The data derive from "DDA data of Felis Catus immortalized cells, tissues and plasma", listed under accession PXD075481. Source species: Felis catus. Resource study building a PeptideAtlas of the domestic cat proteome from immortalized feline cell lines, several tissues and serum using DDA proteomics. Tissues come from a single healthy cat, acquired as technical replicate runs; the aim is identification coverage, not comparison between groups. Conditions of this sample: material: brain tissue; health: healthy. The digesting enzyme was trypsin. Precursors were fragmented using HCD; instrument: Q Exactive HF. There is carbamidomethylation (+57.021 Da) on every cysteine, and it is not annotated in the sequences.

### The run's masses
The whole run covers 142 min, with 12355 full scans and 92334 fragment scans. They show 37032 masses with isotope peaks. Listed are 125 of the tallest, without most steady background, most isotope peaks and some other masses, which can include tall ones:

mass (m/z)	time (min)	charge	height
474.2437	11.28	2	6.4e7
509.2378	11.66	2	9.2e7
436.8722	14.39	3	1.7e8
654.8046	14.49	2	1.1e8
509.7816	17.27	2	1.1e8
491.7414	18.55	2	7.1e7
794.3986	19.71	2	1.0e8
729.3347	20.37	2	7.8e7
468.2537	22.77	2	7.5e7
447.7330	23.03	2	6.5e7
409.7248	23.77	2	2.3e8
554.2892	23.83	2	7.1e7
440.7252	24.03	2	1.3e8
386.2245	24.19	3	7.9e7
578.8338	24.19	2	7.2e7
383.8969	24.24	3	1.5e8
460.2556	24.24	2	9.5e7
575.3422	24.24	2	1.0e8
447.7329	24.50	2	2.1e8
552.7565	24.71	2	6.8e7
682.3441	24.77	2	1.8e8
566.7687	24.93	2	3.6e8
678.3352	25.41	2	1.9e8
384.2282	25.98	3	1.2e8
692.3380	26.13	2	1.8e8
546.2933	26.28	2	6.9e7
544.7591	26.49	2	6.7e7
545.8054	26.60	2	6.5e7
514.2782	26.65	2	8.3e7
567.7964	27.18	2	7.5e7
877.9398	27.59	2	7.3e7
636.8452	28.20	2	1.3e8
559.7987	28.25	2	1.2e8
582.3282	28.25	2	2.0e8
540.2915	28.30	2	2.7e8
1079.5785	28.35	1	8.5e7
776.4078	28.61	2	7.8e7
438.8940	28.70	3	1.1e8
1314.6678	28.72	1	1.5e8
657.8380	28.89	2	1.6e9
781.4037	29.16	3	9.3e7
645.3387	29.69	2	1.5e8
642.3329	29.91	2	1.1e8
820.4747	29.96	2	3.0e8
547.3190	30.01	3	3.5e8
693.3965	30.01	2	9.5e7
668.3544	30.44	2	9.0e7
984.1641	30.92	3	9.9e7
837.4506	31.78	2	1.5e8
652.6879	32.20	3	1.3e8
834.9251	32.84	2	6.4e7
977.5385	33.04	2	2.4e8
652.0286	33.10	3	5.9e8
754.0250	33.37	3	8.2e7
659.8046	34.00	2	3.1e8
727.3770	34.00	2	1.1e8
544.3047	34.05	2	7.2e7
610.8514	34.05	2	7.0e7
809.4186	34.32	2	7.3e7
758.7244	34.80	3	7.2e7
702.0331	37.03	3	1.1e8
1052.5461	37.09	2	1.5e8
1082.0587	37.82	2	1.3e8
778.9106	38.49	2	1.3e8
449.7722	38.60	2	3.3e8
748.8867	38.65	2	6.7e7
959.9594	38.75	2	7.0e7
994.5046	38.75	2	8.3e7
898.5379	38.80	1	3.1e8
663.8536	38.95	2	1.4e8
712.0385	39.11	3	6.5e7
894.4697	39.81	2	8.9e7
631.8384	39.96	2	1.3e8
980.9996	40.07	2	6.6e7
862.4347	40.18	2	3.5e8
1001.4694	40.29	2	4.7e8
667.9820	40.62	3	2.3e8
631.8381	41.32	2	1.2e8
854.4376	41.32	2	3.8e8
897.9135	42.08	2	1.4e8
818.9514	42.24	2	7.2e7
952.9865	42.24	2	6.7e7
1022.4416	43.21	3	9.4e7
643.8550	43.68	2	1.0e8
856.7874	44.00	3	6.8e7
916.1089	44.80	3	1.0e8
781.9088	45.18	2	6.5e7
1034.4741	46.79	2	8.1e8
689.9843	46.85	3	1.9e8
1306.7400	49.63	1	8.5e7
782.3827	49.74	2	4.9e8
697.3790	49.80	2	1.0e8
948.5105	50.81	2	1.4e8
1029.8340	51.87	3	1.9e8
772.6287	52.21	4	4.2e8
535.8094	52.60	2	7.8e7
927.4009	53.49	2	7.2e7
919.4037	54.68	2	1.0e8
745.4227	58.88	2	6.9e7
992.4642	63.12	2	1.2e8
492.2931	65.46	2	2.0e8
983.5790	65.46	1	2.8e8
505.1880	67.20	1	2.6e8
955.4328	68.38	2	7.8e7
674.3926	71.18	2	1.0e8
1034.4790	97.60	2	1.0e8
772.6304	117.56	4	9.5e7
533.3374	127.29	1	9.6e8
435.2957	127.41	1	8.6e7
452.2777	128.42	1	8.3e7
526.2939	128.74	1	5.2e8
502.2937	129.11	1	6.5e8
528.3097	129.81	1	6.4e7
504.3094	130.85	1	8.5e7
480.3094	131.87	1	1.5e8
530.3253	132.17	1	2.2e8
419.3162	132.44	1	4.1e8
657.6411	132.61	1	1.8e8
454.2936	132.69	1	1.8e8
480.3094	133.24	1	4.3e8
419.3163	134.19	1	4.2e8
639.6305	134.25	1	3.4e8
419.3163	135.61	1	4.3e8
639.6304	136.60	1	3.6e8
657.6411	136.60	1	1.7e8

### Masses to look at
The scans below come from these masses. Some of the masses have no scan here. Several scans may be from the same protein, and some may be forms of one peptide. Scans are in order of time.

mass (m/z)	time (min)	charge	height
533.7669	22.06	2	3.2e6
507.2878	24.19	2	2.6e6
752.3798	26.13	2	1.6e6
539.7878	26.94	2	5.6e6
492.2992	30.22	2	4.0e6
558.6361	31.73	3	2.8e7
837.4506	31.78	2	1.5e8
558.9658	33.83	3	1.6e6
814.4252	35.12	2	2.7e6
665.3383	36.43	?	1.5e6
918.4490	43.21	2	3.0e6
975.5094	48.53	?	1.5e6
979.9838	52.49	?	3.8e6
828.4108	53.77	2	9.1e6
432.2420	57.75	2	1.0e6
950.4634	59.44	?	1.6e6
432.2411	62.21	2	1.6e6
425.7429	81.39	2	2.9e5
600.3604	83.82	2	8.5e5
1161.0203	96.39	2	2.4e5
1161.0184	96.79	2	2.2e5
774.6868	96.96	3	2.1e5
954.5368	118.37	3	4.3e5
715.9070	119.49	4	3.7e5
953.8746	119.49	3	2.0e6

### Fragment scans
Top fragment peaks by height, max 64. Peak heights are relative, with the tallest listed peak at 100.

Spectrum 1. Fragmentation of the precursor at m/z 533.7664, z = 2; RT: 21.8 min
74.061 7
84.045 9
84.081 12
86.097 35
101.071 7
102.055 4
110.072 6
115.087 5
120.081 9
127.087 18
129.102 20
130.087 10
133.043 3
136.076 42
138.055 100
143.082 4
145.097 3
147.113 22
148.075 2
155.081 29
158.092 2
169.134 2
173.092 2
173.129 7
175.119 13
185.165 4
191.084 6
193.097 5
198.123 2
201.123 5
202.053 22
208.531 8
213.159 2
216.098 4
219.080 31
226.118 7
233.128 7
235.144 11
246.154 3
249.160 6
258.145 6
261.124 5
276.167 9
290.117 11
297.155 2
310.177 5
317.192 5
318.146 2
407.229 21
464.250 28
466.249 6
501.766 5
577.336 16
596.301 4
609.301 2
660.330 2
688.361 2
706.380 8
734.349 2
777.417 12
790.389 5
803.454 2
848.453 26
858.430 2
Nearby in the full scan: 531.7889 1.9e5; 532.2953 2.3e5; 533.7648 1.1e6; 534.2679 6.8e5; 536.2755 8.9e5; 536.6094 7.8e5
Possible identities: {"AM[Oxidation]AAELGPYK": "99%"}
Peak identities:
- imm(E-H2O), 84.045
- imm(K-NH3), 84.081
- imm(L/I), 86.097
- imm(E), 102.055
- internal AA-CO, 115.087
- y1-H2O, 129.102
- y1-NH3, 130.087
- imm(Y), 136.076
- internal AA, 143.082
- y1, 147.113
- b2-CH4SO, 155.081
- a2, 191.084
- b2, 219.080
- b3-CH4SO, 226.118
- internal PY-CO, 233.128
- internal PY, 261.124
- b3, 290.117
- b4-CH4SO, 297.155
- y2, 310.177
- internal GPY, 318.146
- y3, 407.229
- y4, 464.250
- precursor-CH4SO++, 501.766
- y5, 577.336
- b7-CH4SO, 596.301
- y6-H2O, 688.361
- y6, 706.380
- y7, 777.417
- y8, 848.453

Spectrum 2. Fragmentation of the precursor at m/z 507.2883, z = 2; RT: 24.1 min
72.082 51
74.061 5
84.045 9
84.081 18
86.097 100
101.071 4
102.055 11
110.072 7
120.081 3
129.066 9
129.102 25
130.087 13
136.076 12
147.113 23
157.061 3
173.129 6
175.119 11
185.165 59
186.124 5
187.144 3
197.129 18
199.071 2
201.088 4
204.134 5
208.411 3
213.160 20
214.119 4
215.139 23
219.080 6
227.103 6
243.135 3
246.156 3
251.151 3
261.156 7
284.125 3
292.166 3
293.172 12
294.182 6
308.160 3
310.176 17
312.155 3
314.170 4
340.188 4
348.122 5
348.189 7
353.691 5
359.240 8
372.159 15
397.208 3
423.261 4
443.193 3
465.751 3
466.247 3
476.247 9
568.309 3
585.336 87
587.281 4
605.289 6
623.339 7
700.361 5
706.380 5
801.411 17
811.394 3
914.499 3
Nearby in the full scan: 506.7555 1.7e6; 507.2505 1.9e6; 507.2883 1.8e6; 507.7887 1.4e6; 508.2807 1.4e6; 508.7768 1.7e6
Possible identities: {"VLTDPEIAR": "99%"}
Peak identities:
- imm(V), 72.082
- imm(T), 74.061
- imm(E-H2O), 84.045
- imm(L/I), 86.097
- imm(E), 102.055
- y1, 175.119
- a2, 185.165
- internal LT-CO, 187.144
- internal LT-H2O, 197.129
- b2, 213.160
- internal LT, 215.139
- internal PE, 227.103
- internal EI, 243.135
- y2, 246.156
- y5++, 293.172
- internal EIA, 314.170
- internal PEI, 340.188
- y3, 359.240
- y5-NH3, 568.309
- y5, 585.336
- y6, 700.361
- y7, 801.411
- y8, 914.499
Likely co-fragmented peptide: SDGKIDVSIEGASGGK, 3+, precursor 507.26. Ions: y1 147.113, y2 204.134, y3 261.156, y4 348.189, y6 476.247, y7 605.289

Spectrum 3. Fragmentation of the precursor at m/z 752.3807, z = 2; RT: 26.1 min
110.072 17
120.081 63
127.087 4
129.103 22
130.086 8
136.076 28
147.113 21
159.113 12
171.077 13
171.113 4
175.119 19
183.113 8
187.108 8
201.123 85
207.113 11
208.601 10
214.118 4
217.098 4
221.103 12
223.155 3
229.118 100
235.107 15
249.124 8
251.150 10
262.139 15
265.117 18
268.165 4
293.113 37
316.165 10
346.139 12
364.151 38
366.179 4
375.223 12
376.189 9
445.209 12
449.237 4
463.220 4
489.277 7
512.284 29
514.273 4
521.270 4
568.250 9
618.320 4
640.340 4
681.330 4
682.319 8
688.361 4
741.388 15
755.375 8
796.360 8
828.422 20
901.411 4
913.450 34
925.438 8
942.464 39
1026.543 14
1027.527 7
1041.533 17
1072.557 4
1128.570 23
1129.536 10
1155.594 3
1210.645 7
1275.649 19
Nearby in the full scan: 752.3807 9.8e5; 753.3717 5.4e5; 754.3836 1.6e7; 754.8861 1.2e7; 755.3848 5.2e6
Possible identities: {"VEFSVNSTQHLDK": "99%"}
Peak identities:
- imm(H), 110.072
- imm(F), 120.081
- y1-H2O, 129.103
- y1-NH3, 130.086
- y1, 147.113
- internal SV-CO, 159.113
- internal SV, 187.108
- a2, 201.123
- internal FS-CO, 207.113
- internal VN, 214.118
- internal FS-H2O, 217.098
- internal HL-CO, 223.155
- b2, 229.118
- internal FS, 235.107
- internal HL, 251.150
- y2, 262.139
- internal EFS-H2O, 346.139
- internal EFS, 364.151
- internal HLD, 366.179
- y3, 375.223
- b3, 376.189
- b4-H2O, 445.209
- b4, 463.220
- y4, 512.284
- y9++, 521.270
- y5, 640.340
- y6, 741.388
- y7, 828.422
- y8-NH3, 925.438
- y8, 942.464
- y9, 1041.533
- y10, 1128.570
- b10, 1129.536
- y11, 1275.649

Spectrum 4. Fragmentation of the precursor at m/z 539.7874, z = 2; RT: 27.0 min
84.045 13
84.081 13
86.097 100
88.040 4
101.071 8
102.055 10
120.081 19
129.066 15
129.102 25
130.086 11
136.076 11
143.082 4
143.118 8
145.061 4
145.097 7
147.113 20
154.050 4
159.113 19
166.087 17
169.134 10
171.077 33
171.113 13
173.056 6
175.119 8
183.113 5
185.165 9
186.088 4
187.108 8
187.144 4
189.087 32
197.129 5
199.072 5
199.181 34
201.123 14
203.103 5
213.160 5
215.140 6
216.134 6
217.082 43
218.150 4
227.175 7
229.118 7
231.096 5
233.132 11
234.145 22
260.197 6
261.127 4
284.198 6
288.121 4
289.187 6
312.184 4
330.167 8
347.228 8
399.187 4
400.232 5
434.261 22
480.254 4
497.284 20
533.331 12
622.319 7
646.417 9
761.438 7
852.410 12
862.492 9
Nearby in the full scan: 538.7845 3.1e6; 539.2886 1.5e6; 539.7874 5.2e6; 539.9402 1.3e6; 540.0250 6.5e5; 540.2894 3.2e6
Possible identities: {"TDTDLVSLSK": "99%"}
Peak identities:
- imm(K-NH3), 84.081
- imm(L/I), 86.097
- imm(D), 88.040
- y1-H2O, 129.102
- y1-NH3, 130.086
- y1, 147.113
- a2, 189.087
- b2-H2O, 199.072
- y2-H2O, 216.134
- b2, 217.082
- y2, 234.145
- internal TDL, 330.167
- y3, 347.228
- y4, 434.261
- y9-H2O++, 480.254
- y5, 533.331
- y6, 646.417
- y7, 761.438
- y8, 862.492

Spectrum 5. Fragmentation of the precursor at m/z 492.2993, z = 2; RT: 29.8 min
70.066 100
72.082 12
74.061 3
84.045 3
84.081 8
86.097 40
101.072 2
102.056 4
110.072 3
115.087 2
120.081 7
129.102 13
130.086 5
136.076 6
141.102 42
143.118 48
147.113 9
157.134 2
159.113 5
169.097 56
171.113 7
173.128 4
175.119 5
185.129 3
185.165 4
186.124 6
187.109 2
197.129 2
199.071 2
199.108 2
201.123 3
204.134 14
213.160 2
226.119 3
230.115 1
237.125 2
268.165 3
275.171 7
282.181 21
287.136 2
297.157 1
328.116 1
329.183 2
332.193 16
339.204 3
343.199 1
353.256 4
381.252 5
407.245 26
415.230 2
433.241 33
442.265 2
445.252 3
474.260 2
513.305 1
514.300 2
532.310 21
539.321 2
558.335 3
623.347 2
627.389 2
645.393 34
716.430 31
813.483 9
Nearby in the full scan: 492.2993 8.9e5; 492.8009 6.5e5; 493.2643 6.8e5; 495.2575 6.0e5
Possible identities: {"GLPALVTGAGK": "99%"}
Peak identities:
- imm(P), 70.066
- imm(V), 72.082
- imm(T), 74.061
- imm(K-NH3), 84.081
- imm(L/I), 86.097
- y1-H2O, 129.102
- y1-NH3, 130.086
- internal PA-CO, 141.102
- a2, 143.118
- y1, 147.113
- internal AL-CO, 157.134
- internal PA, 169.097
- b2, 171.113
- internal VT-CO, 173.128
- internal AL, 185.129
- internal LV-CO, 185.165
- y2-H2O, 186.124
- y2-NH3, 187.109
- internal VT, 201.123
- y2, 204.134
- internal LV, 213.160
- internal TGA, 230.115
- b3, 268.165
- y3, 275.171
- internal LPA, 282.181
- internal TGAG, 287.136
- internal VTGA, 329.183
- y4, 332.193
- b4, 339.204
- internal PALV, 381.252
- y9++, 407.245
- y5-H2O, 415.230
- y5, 433.241
- y6-H2O, 514.300
- y6, 532.310
- internal PALVTG, 539.321
- y7, 645.393
- y8, 716.430
- y9, 813.483

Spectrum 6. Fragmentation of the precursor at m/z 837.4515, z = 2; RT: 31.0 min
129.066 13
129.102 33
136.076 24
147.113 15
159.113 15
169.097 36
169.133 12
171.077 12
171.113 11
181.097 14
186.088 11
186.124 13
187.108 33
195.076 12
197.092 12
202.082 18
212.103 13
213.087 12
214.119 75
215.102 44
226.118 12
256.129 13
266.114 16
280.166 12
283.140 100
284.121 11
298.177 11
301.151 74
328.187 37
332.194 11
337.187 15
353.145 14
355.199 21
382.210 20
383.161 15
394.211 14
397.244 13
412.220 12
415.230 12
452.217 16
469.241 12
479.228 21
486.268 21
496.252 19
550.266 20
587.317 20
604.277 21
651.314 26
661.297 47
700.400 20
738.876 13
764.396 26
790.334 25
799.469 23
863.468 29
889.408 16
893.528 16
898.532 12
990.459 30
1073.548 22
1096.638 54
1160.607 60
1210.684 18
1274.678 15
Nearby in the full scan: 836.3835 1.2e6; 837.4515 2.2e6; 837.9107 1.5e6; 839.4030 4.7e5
Possible identities: {"VNSVNPTVVLTAM[Oxidation]GQK": "99%"}
Peak identities:
- y1-H2O, 129.102
- y1, 147.113
- a2, 186.124
- b2-NH3, 197.092
- b2, 214.119
- internal PTV-H2O, 280.166
- b3-H2O, 283.140
- b3-NH3, 284.121
- internal PTV, 298.177
- b3, 301.151
- y3, 332.194
- b4-H2O, 382.210
- internal PTVV, 397.244
- internal VNPT, 412.220
- y4-CH4SO, 415.230
- y4, 479.228
- y5-CH4SO, 486.268
- b5-H2O, 496.252
- y5, 550.266
- y6-CH4SO, 587.317
- y6, 651.314
- y7-CH4SO, 700.400
- y7, 764.396
- y8-CH4SO, 799.469
- y8, 863.468
- y9-CH4SO, 898.532
- y11-CH4SO, 1096.638
- y12-CH4SO, 1210.684
- y12, 1274.678
Likely co-fragmented peptide: GAGTGGLGLTVEGPCEAK, 2+, precursor 837.41. Ions: b2 129.066, b3 186.088, y5 604.277, y6 661.297, y8 889.408, y9 990.459

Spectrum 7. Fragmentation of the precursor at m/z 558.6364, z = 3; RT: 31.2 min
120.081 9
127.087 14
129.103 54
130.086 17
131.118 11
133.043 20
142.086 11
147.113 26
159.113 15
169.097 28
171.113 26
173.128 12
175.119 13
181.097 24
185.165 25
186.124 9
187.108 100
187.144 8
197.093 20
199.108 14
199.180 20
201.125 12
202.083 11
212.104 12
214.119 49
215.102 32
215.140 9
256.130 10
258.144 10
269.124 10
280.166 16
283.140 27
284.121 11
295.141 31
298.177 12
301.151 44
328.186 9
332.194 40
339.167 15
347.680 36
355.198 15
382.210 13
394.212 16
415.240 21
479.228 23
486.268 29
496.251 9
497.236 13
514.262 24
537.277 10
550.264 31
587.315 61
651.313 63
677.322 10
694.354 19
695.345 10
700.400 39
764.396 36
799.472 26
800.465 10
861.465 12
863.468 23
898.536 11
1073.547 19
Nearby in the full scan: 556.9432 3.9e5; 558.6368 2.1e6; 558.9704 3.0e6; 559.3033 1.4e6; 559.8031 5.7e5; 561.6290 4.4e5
Same neutral mass as scan 6, in a different charge state and at about the same time. The peaks in common include that scan's b3, y1, y3, y4, y5, y6, y7 and y8.
Possible identities: {"VNSVNPTVVLTAM[Oxidation]GQK": "99%"}
Peak identities:
- y1-H2O, 129.103
- y1-NH3, 130.086
- y1, 147.113
- a2, 186.124
- b2-NH3, 197.093
- b2, 214.119
- y2-NH3, 258.144
- internal PTV-H2O, 280.166
- b3-H2O, 283.140
- b3-NH3, 284.121
- internal PTV, 298.177
- b3, 301.151
- y3, 332.194
- b4-H2O, 382.210
- y4, 479.228
- a5, 486.268
- b5-H2O, 496.251
- b5-NH3, 497.236
- b5, 514.262
- y5, 550.264
- y6-CH4SO, 587.315
- y6, 651.313
- b7-H2O, 694.354
- y7-CH4SO, 700.400
- y7, 764.396
- y8-CH4SO, 799.472
- y8, 863.468
- y9-CH4SO, 898.536

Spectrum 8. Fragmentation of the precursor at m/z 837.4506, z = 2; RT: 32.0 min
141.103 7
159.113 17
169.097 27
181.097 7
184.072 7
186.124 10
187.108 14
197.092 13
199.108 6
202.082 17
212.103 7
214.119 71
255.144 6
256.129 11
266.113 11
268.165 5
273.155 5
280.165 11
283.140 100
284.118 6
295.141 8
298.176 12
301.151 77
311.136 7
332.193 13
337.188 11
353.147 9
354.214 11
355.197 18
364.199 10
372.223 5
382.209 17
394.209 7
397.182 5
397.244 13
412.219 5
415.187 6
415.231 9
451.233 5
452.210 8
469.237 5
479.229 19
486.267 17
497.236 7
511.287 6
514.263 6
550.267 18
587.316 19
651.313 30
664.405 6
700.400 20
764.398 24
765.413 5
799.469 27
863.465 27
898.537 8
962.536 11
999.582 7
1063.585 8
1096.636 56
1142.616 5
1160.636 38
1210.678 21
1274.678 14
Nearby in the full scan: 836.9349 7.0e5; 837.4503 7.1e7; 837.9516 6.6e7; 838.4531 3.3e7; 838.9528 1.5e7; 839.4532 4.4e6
The same neutral mass as scan 7, in a different charge state. Shared peaks include scan 7's b3, b5, y3, y4, y5, y6, y7 and y8.
Possible identities: {"VNSVNPTVVLTAM[Oxidation]GQK": "99%"}
Peak identities:
- internal SV-CO, 159.113
- internal SV-H2O, 169.097
- internal PT-H2O, 181.097
- internal NS-H2O, 184.072
- a2, 186.124
- internal SV, 187.108
- b2-NH3, 197.092
- internal PT, 199.108
- internal NS, 202.082
- internal NP, 212.103
- b2, 214.119
- a3, 273.155
- internal PTV-H2O, 280.165
- b3-H2O, 283.140
- internal PTV, 298.176
- b3, 301.151
- y3, 332.193
- b4-H2O, 382.209
- internal PTVV, 397.244
- internal VNPT, 412.219
- y4-CH4SO, 415.231
- y4, 479.229
- a5, 486.267
- b5-NH3, 497.236
- b5, 514.263
- y5, 550.267
- y6-CH4SO, 587.316
- y6, 651.313
- y7-CH4SO, 700.400
- y7, 764.398
- y8-CH4SO, 799.469
- y8, 863.465
- y9-CH4SO, 898.537
- y9, 962.536
- y10-CH4SO, 999.582
- y10, 1063.585
- y11-CH4SO, 1096.636
- y11-H2O, 1142.616
- y11, 1160.636
- y12-CH4SO, 1210.678
- y12, 1274.678

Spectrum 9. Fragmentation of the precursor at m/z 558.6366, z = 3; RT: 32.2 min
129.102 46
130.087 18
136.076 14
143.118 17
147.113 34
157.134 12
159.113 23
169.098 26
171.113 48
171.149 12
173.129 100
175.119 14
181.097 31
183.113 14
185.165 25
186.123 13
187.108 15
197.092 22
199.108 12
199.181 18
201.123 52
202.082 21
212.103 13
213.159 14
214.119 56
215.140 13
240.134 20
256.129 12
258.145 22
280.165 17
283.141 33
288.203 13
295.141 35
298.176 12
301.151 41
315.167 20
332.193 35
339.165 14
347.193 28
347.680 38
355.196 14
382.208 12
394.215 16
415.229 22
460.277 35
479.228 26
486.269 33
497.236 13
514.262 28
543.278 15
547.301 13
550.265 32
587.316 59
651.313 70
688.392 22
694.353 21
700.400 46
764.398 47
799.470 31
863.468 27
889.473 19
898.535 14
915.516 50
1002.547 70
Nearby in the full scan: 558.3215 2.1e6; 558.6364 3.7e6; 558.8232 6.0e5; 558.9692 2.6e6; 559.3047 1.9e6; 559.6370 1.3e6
The same neutral mass as scan 6, in a different charge state. Shared peaks include that scan's b3, y1, y3, y4, y5, y6, y7 and y8.
Possible identities: {"VNSVNPTVVLTAM[Oxidation]GQK": "99%"}
Peak identities:
- y1-H2O, 129.102
- y1-NH3, 130.087
- y1, 147.113
- a2, 186.123
- b2-NH3, 197.092
- b2, 214.119
- y2-NH3, 258.145
- internal PTV-H2O, 280.165
- b3-H2O, 283.141
- internal PTV, 298.176
- b3, 301.151
- y3-NH3, 315.167
- y3, 332.193
- b4-H2O, 382.208
- y4-CH4SO, 415.229
- y4, 479.228
- a5, 486.269
- b5-NH3, 497.236
- b5, 514.262
- y5, 550.265
- y6-CH4SO, 587.316
- y6, 651.313
- b7-H2O, 694.353
- y7-CH4SO, 700.400
- y7, 764.398
- y8-CH4SO, 799.470
- y8, 863.468
- y9-CH4SO, 898.535
Likely co-fragmented peptide: ISGGLEVLAEK, 2+, precursor 558.32. Ions: b2 201.123, y3 347.193, y4 460.277, y6 688.392, y9 915.516, y10 1002.547

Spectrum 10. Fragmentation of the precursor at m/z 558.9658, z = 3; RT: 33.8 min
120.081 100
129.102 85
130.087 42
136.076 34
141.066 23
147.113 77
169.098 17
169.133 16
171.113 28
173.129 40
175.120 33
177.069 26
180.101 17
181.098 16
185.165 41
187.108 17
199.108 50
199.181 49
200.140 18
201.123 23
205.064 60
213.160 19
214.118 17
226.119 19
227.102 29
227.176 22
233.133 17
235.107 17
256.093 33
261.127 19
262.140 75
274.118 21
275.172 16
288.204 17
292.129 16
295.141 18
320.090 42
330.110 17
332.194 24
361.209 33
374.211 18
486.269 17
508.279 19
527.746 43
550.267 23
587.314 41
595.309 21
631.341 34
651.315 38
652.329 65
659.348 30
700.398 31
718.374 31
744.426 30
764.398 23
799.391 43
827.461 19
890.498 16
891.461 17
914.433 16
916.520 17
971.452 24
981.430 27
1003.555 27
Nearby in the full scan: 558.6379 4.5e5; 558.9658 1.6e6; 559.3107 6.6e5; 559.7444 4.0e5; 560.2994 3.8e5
Possible identities: {"VNSVNPTVVLTAM[Oxidation]GQK at M+1": "40%", "VNSVN[Deamidated]PTVVLTAM[Oxidation]GQK": "40%", "VN[Deamidated]SVNPTVVLTAM[Oxidation]GQK": "5%", "another sequence or form": "15%"}
Peak identities (top candidate):
- y1-H2O, 129.102
- y1-NH3, 130.087
- y1, 147.113
- b2, 214.118
- y2, 275.172
- y3, 332.194
- y5-CH4SO, 486.269
- y5, 550.267
- y6-CH4SO, 587.314
- y6, 651.315
- y7-CH4SO, 700.398
- y7, 764.398

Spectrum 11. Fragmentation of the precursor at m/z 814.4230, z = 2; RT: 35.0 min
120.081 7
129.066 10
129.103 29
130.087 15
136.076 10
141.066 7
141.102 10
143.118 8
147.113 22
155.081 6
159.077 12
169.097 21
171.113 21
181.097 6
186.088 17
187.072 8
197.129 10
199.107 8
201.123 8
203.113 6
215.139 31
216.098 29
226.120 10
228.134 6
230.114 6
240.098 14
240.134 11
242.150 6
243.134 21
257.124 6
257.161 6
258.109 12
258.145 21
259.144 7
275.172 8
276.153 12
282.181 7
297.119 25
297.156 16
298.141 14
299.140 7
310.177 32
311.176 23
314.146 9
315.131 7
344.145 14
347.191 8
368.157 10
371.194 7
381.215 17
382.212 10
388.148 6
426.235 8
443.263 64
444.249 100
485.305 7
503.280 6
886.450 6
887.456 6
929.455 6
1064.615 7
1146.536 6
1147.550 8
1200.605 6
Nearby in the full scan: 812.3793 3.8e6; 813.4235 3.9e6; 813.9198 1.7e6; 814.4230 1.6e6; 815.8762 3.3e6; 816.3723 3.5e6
Possible identities: {"LGASVTGIDPVDENIK": "90%"}
Peak identities:
- y1-H2O, 129.103
- y1-NH3, 130.087
- a2, 143.118
- y1, 147.113
- b2, 171.113
- b3, 242.150
- b4-H2O, 311.176
- y4, 503.280
- y8, 929.455
- y11, 1200.605

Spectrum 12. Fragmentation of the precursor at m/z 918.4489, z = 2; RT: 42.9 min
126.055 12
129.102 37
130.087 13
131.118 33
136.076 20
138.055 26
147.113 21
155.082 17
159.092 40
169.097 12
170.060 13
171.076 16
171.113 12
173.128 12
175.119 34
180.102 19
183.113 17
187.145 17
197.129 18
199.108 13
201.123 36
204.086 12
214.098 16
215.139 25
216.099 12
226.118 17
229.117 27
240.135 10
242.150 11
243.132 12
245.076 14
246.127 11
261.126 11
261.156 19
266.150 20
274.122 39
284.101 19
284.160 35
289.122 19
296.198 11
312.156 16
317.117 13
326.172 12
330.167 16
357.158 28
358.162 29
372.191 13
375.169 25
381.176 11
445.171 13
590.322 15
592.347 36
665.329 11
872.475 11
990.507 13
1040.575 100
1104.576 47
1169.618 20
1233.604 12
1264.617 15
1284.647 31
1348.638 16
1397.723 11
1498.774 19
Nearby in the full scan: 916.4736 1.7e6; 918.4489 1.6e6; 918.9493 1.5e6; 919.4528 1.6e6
Possible identities: {"LCTLDEPASLATM[Oxidation]IER": "90%"}
Peak identities:
- y1, 175.119
- a2, 246.127
- b2, 274.122
- b3-H2O, 357.158
- b3, 375.169
- y5, 665.329
- y9-NH3, 990.507
- y10-CH4SO, 1040.575
- y10, 1104.576
- y11-CH4SO, 1169.618
- y11, 1233.604
- y12-CH4SO, 1284.647
- y12, 1348.638
- y13-CH4SO, 1397.723
- y14-CH4SO, 1498.774

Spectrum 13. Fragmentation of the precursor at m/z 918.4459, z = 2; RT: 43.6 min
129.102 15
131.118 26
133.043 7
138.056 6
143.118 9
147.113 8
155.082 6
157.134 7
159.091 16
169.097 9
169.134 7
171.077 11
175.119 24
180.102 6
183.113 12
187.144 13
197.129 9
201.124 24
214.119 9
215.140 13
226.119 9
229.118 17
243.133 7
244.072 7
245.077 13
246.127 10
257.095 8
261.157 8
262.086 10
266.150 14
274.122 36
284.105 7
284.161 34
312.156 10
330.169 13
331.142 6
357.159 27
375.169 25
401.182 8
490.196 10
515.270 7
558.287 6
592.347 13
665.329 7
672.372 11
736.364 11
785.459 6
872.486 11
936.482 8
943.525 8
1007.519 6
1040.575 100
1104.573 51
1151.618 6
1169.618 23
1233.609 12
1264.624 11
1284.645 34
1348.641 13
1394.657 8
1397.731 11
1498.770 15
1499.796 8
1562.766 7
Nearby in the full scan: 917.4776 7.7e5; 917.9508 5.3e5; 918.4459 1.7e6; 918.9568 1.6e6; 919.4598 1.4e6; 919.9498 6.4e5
Same precursor as scan 12. The peaks in common include scan 12's b2, b3, y1, y5, y10, y11 and y12.
Possible identities: {"LCTLDEPASLATM[Oxidation]IER": "99%"}
Peak identities:
- imm(C(cam)), 133.043
- y1, 175.119
- a2, 246.127
- b2, 274.122
- internal TLD-H2O, 312.156
- internal TLD, 330.169
- b3-H2O, 357.159
- b3, 375.169
- internal CTLD, 490.196
- y5, 665.329
- y6-CH4SO, 672.372
- y6, 736.364
- y8-CH4SO, 872.486
- y8, 936.482
- y9-CH4SO, 943.525
- y9, 1007.519
- y10-CH4SO, 1040.575
- y10, 1104.573
- y11-CH4SO, 1169.618
- y11, 1233.609
- y12-CH4SO, 1284.645
- y12, 1348.641
- y13-CH4SO, 1397.731
- y14-CH4SO, 1498.770
- y14, 1562.766

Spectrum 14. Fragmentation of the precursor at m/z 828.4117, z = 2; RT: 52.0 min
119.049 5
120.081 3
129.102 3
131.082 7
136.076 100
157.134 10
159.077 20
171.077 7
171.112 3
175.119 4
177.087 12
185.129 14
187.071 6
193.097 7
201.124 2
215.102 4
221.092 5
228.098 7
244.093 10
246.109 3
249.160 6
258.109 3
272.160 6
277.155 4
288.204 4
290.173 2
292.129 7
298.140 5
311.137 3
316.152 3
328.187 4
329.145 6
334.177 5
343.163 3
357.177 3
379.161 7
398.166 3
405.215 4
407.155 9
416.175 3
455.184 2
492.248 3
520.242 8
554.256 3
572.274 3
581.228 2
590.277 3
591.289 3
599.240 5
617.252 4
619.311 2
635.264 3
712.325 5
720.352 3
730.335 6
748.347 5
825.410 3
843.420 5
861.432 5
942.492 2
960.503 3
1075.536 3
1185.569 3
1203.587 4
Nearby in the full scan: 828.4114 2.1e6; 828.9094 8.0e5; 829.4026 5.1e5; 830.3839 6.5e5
Possible identities: {"SASTSGSGILVDAGYLAS": "99%"}
Peak identities:
- a2, 131.082
- imm(Y), 136.076
- internal LA-CO, 157.134
- b2, 159.077
- internal GI, 171.112
- y2, 177.087
- internal LA, 185.129
- internal DA, 187.071
- internal GY-CO, 193.097
- internal VD, 215.102
- internal GY, 221.092
- b3-H2O, 228.098
- internal DAG, 244.093
- b3, 246.109
- internal YL-CO, 249.160
- y3-H2O, 272.160
- internal YL, 277.155
- y3, 290.173
- internal AGY, 292.129
- internal LVD, 328.187
- b4-H2O, 329.145
- internal GYL, 334.177
- internal VDAG, 343.163
- internal AGYL, 405.215
- internal DAGY, 407.155
- b5-H2O, 416.175
- y5-H2O, 492.248
- b8-H2O, 617.252
- b8, 635.264
- a9, 720.352
- b9-H2O, 730.335
- b9, 748.347
- b10-H2O, 843.420
- b10, 861.432
- b11-H2O, 942.492
- b11, 960.503
- b12, 1075.536
- b14-H2O, 1185.569
- b14, 1203.587

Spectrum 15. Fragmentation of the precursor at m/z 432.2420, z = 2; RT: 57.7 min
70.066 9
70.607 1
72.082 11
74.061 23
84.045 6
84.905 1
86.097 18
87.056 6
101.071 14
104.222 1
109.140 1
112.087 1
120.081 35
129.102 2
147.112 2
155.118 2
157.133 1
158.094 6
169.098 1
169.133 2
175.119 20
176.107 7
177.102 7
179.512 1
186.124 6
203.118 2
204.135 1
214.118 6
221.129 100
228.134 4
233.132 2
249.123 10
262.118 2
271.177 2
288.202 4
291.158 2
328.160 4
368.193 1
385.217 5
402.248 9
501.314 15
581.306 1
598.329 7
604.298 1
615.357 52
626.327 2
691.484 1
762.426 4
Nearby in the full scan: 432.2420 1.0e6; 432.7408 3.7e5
Possible identities: {"TFNVNLR": "99%"}
Peak identities:
- imm(V), 72.082
- a1, 74.061
- imm(L/I), 86.097
- imm(N), 87.056
- imm(R-NH3), 112.087
- imm(F), 120.081
- y1-NH3, 158.094
- y1, 175.119
- internal NV-CO, 186.124
- internal NV, 214.118
- a2, 221.129
- internal NL, 228.134
- b2, 249.123
- internal FN, 262.118
- y2-NH3, 271.177
- y2, 288.202
- internal NVN, 328.160
- y3-NH3, 385.217
- y3, 402.248
- y4, 501.314
- y5-NH3, 598.329
- y5, 615.357
- y6, 762.426

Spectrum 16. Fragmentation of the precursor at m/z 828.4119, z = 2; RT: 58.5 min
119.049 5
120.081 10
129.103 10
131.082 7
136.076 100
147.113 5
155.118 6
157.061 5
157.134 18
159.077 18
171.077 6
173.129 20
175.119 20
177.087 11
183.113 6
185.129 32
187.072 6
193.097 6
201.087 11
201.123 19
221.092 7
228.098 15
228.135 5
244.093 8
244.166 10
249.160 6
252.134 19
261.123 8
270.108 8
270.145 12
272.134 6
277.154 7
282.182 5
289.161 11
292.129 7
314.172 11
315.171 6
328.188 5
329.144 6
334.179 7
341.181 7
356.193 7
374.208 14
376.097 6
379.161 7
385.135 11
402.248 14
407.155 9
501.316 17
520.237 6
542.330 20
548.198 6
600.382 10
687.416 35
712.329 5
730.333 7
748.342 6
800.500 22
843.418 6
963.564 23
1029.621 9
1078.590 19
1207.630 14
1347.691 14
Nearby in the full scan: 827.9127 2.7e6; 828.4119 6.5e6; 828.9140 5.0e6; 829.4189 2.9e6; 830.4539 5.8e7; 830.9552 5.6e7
The same precursor as scan 14, but 7 min later. Shared peaks include scan 14's b2, b9 and y2.
Possible identities: {"SASTSGSGILVDAGYLAS": "60%", "another sequence or form": "40%"}
Peak identities:
- a2, 131.082
- imm(Y), 136.076
- b2, 159.077
- y2, 177.087
- b3-H2O, 228.098
- internal DAG, 244.093
- internal AGY, 292.129
- internal LVD, 328.188
- b4-H2O, 329.144
- internal GYL, 334.179
- internal DAGY, 407.155
- b9-H2O, 730.333
- b9, 748.342
- b10-H2O, 843.418
- y11, 1078.590

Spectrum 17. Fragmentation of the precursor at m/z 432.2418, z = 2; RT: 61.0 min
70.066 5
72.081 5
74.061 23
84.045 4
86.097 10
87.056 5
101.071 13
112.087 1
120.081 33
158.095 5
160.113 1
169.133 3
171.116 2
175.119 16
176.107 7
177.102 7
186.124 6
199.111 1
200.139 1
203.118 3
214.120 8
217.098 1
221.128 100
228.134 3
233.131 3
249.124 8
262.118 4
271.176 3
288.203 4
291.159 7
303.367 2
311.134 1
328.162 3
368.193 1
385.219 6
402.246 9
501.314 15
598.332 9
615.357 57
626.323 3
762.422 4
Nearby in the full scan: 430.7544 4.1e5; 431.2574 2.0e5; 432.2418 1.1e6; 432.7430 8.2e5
Same precursor as scan 15, but 3 min later. Shared peaks include that scan's b2, y1, y2, y3, y4, y5 and y6.
Possible identities: {"TFNVNLR": "99%"}
Peak identities:
- imm(V), 72.081
- a1, 74.061
- imm(L/I), 86.097
- imm(N), 87.056
- imm(R-NH3), 112.087
- imm(F), 120.081
- y1-NH3, 158.095
- y1, 175.119
- internal NV-CO, 186.124
- internal NL-CO, 200.139
- internal NV, 214.120
- a2, 221.128
- internal NL, 228.134
- b2, 249.124
- internal FN, 262.118
- y2-NH3, 271.176
- y2, 288.203
- internal NVN, 328.162
- y3-NH3, 385.219
- y3, 402.246
- y4, 501.314
- y5-NH3, 598.332
- y5, 615.357
- y6, 762.422

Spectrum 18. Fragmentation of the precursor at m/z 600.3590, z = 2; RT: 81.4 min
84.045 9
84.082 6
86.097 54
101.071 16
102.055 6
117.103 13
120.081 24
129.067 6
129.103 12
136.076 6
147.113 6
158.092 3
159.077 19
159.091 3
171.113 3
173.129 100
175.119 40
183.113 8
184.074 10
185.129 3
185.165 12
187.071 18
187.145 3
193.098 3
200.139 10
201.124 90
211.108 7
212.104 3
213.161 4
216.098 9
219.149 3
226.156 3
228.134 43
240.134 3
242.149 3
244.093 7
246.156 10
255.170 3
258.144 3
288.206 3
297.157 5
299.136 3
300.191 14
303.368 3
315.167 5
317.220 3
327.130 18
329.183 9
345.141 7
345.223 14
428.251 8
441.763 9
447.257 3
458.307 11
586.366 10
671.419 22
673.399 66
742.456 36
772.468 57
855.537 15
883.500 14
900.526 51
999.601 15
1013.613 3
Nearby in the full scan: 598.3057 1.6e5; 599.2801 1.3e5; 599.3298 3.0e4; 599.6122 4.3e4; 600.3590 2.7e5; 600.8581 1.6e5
Possible identities: {"SLVQVSQIVAR": "99%"}
Peak identities:
- imm(Q-NH3), 84.045
- imm(L/I), 86.097
- imm(Q), 101.071
- y1-NH3, 158.092
- internal VA, 171.113
- a2, 173.129
- y1, 175.119
- b2-H2O, 183.113
- internal LV-CO, 185.165
- internal VQ-CO, 200.139
- b2, 201.124
- internal LV, 213.161
- internal SQ, 216.098
- internal VQ, 228.134
- internal QI, 242.149
- y2, 246.156
- internal QVS-H2O, 297.157
- b3, 300.191
- internal QVS, 315.167
- internal SQI, 329.183
- y3, 345.223
- b4, 428.251
- y8-H2O++, 441.763
- y4, 458.307
- y5, 586.366
- y6, 673.399
- y7, 772.468
- y8-NH3, 883.500
- y8, 900.526
- y9, 999.601

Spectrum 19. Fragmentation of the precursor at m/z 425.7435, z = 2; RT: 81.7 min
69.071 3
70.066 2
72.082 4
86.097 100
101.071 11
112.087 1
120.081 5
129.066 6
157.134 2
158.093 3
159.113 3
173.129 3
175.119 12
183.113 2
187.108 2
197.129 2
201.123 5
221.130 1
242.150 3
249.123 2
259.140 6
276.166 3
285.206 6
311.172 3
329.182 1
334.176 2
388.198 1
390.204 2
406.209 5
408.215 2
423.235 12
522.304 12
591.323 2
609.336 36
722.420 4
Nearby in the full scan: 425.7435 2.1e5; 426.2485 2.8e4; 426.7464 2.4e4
Possible identities: {"GAISVFTR": "99%"}
Peak identities:
- imm(V), 72.082
- imm(L/I), 86.097
- a2, 101.071
- imm(R-NH3), 112.087
- imm(F), 120.081
- b2, 129.066
- y1-NH3, 158.093
- internal SV-CO, 159.113
- internal IS-CO, 173.129
- y1, 175.119
- internal IS-H2O, 183.113
- internal SV, 187.108
- internal IS, 201.123
- internal FT-CO, 221.130
- b3, 242.150
- internal FT, 249.123
- y2-NH3, 259.140
- y2, 276.166
- b4-H2O, 311.172
- b4, 329.182
- internal SVF, 334.176
- y3-NH3, 406.209
- y3, 423.235
- y4, 522.304
- y5-H2O, 591.323
- y5, 609.336
- y6, 722.420

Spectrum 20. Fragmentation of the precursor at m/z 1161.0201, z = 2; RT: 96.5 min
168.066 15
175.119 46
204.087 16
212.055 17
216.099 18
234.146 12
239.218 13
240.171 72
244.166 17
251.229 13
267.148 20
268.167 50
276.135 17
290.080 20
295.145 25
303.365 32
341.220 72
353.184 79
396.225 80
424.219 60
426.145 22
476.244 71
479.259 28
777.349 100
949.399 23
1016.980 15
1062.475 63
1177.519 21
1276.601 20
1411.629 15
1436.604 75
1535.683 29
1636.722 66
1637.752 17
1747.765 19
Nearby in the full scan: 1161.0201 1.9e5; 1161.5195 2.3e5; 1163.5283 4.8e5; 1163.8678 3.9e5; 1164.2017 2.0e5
Possible identities: {"ECPGIQTVCVDLGDWDATER": "99%"}
Peak identities:
- y1, 175.119
- internal PGI, 268.167
- b2, 290.080
- internal PGIQ, 396.225
- b4-H2O, 426.145
- y4, 476.244
- y6, 777.349
- y8, 949.399
- y9, 1062.475
- y10, 1177.519
- b13-H2O, 1411.629
- y12, 1436.604
- y13, 1535.683
- y14, 1636.722
- y15-NH3, 1747.765

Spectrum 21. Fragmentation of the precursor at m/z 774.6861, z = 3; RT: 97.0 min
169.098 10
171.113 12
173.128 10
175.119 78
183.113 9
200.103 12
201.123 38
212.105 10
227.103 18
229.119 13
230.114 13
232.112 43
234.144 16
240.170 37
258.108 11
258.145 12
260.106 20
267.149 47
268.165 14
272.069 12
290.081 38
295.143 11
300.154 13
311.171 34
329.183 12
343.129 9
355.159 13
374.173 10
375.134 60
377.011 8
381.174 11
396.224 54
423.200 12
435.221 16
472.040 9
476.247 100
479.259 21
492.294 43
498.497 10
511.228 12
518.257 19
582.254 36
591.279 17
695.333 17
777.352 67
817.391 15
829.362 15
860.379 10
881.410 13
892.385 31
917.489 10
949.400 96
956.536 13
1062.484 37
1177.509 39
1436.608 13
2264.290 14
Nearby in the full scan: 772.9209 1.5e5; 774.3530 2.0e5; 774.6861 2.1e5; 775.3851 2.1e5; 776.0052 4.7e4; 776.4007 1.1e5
Possible identities: {"ECPGIQTVCVDLGDWDATER at M+1": "95%"}
Peak identities:
- y1, 175.119
- y4-NH3++, 230.114
- internal PGI, 268.165
- b2-H2O, 272.069
- b2, 290.081
- internal QTV-H2O, 311.171
- internal QTV, 329.183
- internal CVD, 375.134
- internal PGIQ, 396.224
- y4, 476.247
- y5, 591.279
- y6, 777.352
- y7, 892.385
- y8, 949.400
- y9, 1062.484
- y10, 1177.509
- y12, 1436.608

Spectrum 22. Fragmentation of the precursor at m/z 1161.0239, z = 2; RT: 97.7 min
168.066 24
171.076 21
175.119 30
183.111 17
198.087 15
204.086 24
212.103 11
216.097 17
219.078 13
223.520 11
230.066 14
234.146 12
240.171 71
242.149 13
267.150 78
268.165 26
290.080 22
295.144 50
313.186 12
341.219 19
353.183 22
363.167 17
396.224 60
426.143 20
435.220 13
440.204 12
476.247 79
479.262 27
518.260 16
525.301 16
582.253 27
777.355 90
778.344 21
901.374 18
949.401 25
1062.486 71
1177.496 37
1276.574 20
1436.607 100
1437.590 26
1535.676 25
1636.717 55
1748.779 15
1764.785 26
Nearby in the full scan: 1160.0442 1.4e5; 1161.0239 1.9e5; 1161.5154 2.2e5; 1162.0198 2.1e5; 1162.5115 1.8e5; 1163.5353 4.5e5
The same precursor as scan 20. Shared peaks include that scan's y1, y4, y6, y8, y9, y12, y13 and y14.
Possible identities: {"ECPGIQTVCVDLGDWDATER": "99%"}
Peak identities:
- y1, 175.119
- internal IQ, 242.149
- internal PGI, 268.165
- b2, 290.080
- internal PGIQ, 396.224
- b4-H2O, 426.143
- y4, 476.247
- y6, 777.355
- y8, 949.401
- y9, 1062.486
- y11, 1276.574
- y12, 1436.607
- y13, 1535.676
- y14, 1636.717
- y15, 1764.785

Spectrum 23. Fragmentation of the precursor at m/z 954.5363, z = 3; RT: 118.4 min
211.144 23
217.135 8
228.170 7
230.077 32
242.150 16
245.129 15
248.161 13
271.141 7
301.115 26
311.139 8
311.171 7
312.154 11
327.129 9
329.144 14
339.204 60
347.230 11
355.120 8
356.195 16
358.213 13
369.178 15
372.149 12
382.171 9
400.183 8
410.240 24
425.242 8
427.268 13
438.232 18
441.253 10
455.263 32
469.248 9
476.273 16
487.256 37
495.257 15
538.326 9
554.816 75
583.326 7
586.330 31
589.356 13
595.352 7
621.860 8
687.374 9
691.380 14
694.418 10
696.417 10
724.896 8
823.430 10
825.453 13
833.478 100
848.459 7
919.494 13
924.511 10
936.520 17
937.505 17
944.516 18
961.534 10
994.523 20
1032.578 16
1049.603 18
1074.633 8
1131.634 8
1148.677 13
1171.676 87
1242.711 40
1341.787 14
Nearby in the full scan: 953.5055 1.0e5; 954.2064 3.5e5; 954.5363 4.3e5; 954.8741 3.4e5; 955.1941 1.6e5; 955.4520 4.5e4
Possible identities: {"ALGNVGPVDLLVNN[Deamidated]AAVAPLQPFLEVTK at M+1": "45%", "ALGNVGPVDLLVN[Deamidated]NAAVAPLQPFLEVTK at M+1": "35%", "ALGNVGPVDLLVNNAAVAPLQPFLEVTK at M+2": "10%"}
Peak identities (top candidate):
- internal PL, 211.144
- internal PF-CO, 217.135
- internal NN[Deamidated], 230.077
- b3, 242.150
- internal PF, 245.129
- y2, 248.161
- internal GNV, 271.141
- internal NN[Deamidated]A, 301.115
- internal PVD, 312.154
- internal VNN[Deamidated], 329.144
- internal PLQ, 339.204
- y3, 347.230
- b4, 356.195
- internal PFL, 358.213
- internal GPVD, 369.178
- internal VNN[Deamidated]A, 400.183
- internal APLQ, 410.240
- internal PVDL, 425.242
- a5, 427.268
- b5-NH3, 438.232
- b5, 455.263
- y4, 476.273
- internal PFLE, 487.256
- b6-NH3, 495.257
- internal PVDLL, 538.326
- internal PLQPF, 583.326
- y5, 589.356
- y11++, 621.860
- internal PFLEVT, 687.374
- b8-NH3, 691.380
- b9, 823.430
- y7, 833.478
- y16-NH3++, 848.459
- b10-NH3, 919.494
- b10, 936.520
- y8-NH3, 944.516
- y8, 961.534
- b11-NH3, 1032.578
- b11, 1049.603
- y9, 1074.633
- b12-NH3, 1131.634
- b12, 1148.677
- y10, 1171.676
- y11, 1242.711
- y12, 1341.787

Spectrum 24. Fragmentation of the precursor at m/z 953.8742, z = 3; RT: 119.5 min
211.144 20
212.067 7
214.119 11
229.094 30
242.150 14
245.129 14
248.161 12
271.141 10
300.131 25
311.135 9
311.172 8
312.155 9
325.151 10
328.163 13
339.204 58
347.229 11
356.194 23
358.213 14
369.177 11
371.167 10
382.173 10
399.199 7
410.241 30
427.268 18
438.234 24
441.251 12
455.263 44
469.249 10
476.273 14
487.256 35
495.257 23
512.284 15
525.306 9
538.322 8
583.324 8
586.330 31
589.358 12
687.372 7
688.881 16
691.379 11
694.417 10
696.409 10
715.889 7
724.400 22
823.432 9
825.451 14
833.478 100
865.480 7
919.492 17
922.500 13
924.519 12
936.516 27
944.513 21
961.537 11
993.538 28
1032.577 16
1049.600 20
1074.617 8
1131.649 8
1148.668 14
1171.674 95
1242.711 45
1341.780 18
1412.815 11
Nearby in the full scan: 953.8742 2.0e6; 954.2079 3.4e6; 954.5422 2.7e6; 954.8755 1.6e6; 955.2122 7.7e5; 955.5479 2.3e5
Possible identities: {"ALGNVGPVDLLVNNAAVAPLQPFLEVTK": "99%"}
Peak identities:
- internal PL, 211.144
- internal NV, 214.119
- internal NN, 229.094
- b3, 242.150
- internal PF, 245.129
- y2, 248.161
- internal GNV, 271.141
- internal NNA, 300.131
- internal PVD, 312.155
- internal VNN, 328.163
- internal PLQ, 339.204
- y3, 347.229
- b4, 356.194
- internal PFL, 358.213
- internal GPVD, 369.177
- internal NNAA, 371.167
- internal VNNA, 399.199
- internal APLQ, 410.241
- a5, 427.268
- b5-NH3, 438.234
- b5, 455.263
- y4, 476.273
- internal PFLE, 487.256
- b6-NH3, 495.257
- b6, 512.284
- internal PVDLL, 538.322
- internal PLQPF, 583.324
- y5, 589.358
- internal PFLEVT, 687.372
- b8-NH3, 691.379
- internal PLQPFL, 696.409
- b9, 823.432
- y7, 833.478
- b10-NH3, 919.492
- b10, 936.516
- y8-NH3, 944.513
- y8, 961.537
- b11-NH3, 1032.577
- b11, 1049.600
- y9, 1074.617
- b12-NH3, 1131.649
- b12, 1148.668
- y10, 1171.674
- y11, 1242.711
- y12, 1341.780
- y13, 1412.815

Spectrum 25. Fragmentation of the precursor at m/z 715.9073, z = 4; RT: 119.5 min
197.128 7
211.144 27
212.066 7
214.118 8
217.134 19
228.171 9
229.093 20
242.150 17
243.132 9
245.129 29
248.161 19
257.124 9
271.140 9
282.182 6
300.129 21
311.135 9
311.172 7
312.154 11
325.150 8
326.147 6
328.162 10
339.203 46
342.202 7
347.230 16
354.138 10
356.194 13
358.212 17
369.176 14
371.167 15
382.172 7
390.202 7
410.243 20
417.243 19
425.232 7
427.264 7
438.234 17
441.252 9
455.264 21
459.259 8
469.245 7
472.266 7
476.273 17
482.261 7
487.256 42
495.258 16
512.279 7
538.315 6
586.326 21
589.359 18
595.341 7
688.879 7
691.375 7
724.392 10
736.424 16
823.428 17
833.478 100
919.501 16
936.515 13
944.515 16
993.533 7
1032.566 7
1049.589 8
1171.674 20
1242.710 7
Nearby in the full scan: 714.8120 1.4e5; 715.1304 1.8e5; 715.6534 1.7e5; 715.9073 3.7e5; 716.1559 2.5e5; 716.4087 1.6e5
Possible identities: {"ALGNVGPVDLLVNNAAVAPLQPFLEVTK at M+1": "95%"}
Peak identities:
- internal PV, 197.128
- internal PL, 211.144
- internal NV, 214.118
- internal PF-CO, 217.134
- internal NN, 229.093
- b3, 242.150
- internal PF, 245.129
- y2, 248.161
- internal NAA, 257.124
- internal GNV, 271.140
- internal APL, 282.182
- internal NNA, 300.129
- internal PVD, 312.154
- internal VNN, 328.162
- internal PLQ, 339.203
- internal DLL, 342.202
- y3, 347.230
- b4, 356.194
- internal PFL, 358.212
- internal GPVD, 369.176
- internal NNAA, 371.167
- internal FLE, 390.202
- internal APLQ, 410.243
- y7++, 417.243
- a5, 427.264
- b5-NH3, 438.234
- b5, 455.264
- y8-H2O++, 472.266
- y4, 476.273
- internal PFLE, 487.256
- b6-NH3, 495.258
- b6, 512.279
- internal PFLEV, 586.326
- y5, 589.359
- b8-NH3, 691.375
- y6, 736.424
- b9, 823.428
- y7, 833.478
- b10, 936.515
- y8-NH3, 944.515
- b11-NH3, 1032.566
- y10, 1171.674
- y11, 1242.710

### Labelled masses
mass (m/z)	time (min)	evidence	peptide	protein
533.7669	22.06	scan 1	AM[Oxidation]AAELGPYK	Carbonyl reductase [NADPH] 2-like (A0ABI7Y459)
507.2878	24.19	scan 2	VLTDPEIAR	Carbonyl reductase [NADPH] 2-like (A0ABI7Y459)
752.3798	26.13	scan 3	VEFSVNSTQHLDK	NIF3L1
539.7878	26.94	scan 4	TDTDLVSLSK	Carbonyl reductase [NADPH] 2-like (A0ABI7Y459)
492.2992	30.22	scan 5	GLPALVTGAGK	Carbonyl reductase [NADPH] 2-like (A0ABI7Y459)
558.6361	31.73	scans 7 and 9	VNSVNPTVVLTAM[Oxidation]GQK	Carbonyl reductase [NADPH] 2-like (A0ABI7Y459)
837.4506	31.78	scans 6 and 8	VNSVNPTVVLTAM[Oxidation]GQK	Carbonyl reductase [NADPH] 2-like (A0ABI7Y459)
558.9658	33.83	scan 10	VNSVNPTVVLTAM[Oxidation]GQK at M+1 (modification uncertain)	Carbonyl reductase [NADPH] 2-like (A0ABI7Y459)
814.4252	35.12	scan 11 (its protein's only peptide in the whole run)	LGASVTGIDPVDENIK	COQ3 (rests on one peptide)
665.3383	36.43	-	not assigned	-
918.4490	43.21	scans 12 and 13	LCTLDEPASLATM[Oxidation]IER	NIF3L1
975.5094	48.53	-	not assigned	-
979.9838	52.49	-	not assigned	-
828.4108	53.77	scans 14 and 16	SASTSGSGILVDAGYLAS	Carbonyl reductase [NADPH] 2-like (A0ABI7Y459)
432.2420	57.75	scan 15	TFNVNLR	Carbonyl reductase [NADPH] 2-like (A0ABI7Y459)
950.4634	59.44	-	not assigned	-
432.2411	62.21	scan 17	TFNVNLR	Carbonyl reductase [NADPH] 2-like (A0ABI7Y459)
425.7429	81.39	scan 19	GAISVFTR	Carbonyl reductase [NADPH] 2-like (A0ABI7Y459)
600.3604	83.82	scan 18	SLVQVSQIVAR	Carbonyl reductase [NADPH] 2-like (A0ABI7Y459)
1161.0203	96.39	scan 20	ECPGIQTVCVDLGDWDATER	Carbonyl reductase [NADPH] 2-like (A0ABI7Y459)
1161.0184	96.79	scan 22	ECPGIQTVCVDLGDWDATER	Carbonyl reductase [NADPH] 2-like (A0ABI7Y459)
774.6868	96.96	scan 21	ECPGIQTVCVDLGDWDATER at M+1	Carbonyl reductase [NADPH] 2-like (A0ABI7Y459)
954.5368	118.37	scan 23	ALGNVGPVDLLVNN[Deamidated]AAVAPLQPFLEVTK at M+1 (uncertain)	Carbonyl reductase [NADPH] 2-like (A0ABI7Y459)
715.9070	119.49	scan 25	ALGNVGPVDLLVNNAAVAPLQPFLEVTK at M+1	Carbonyl reductase [NADPH] 2-like (A0ABI7Y459)
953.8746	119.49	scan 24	ALGNVGPVDLLVNNAAVAPLQPFLEVTK	Carbonyl reductase [NADPH] 2-like (A0ABI7Y459)

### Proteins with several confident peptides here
- Scans 1, 2, 4, 5, 6, 7, 8, 9, 10, 14, 15, 17, 18, 19, 20, 21, 22, 23, 24 and 25: 11 peptides of Carbonyl reductase [NADPH] 2-like (A0ABI7Y459). These scans cover residues 77-87, 110-167, 173-190, 224-241, 244-268 and 297-314 of its 314 residues. Scan 16 may belong here too.
- Scans 3, 12 and 13: 2 peptides of NIF3-like protein 1 (NIF3L1, A0ABI7ZZB8). These scans cover residues 168-180 and 252-267 of its 376 residues.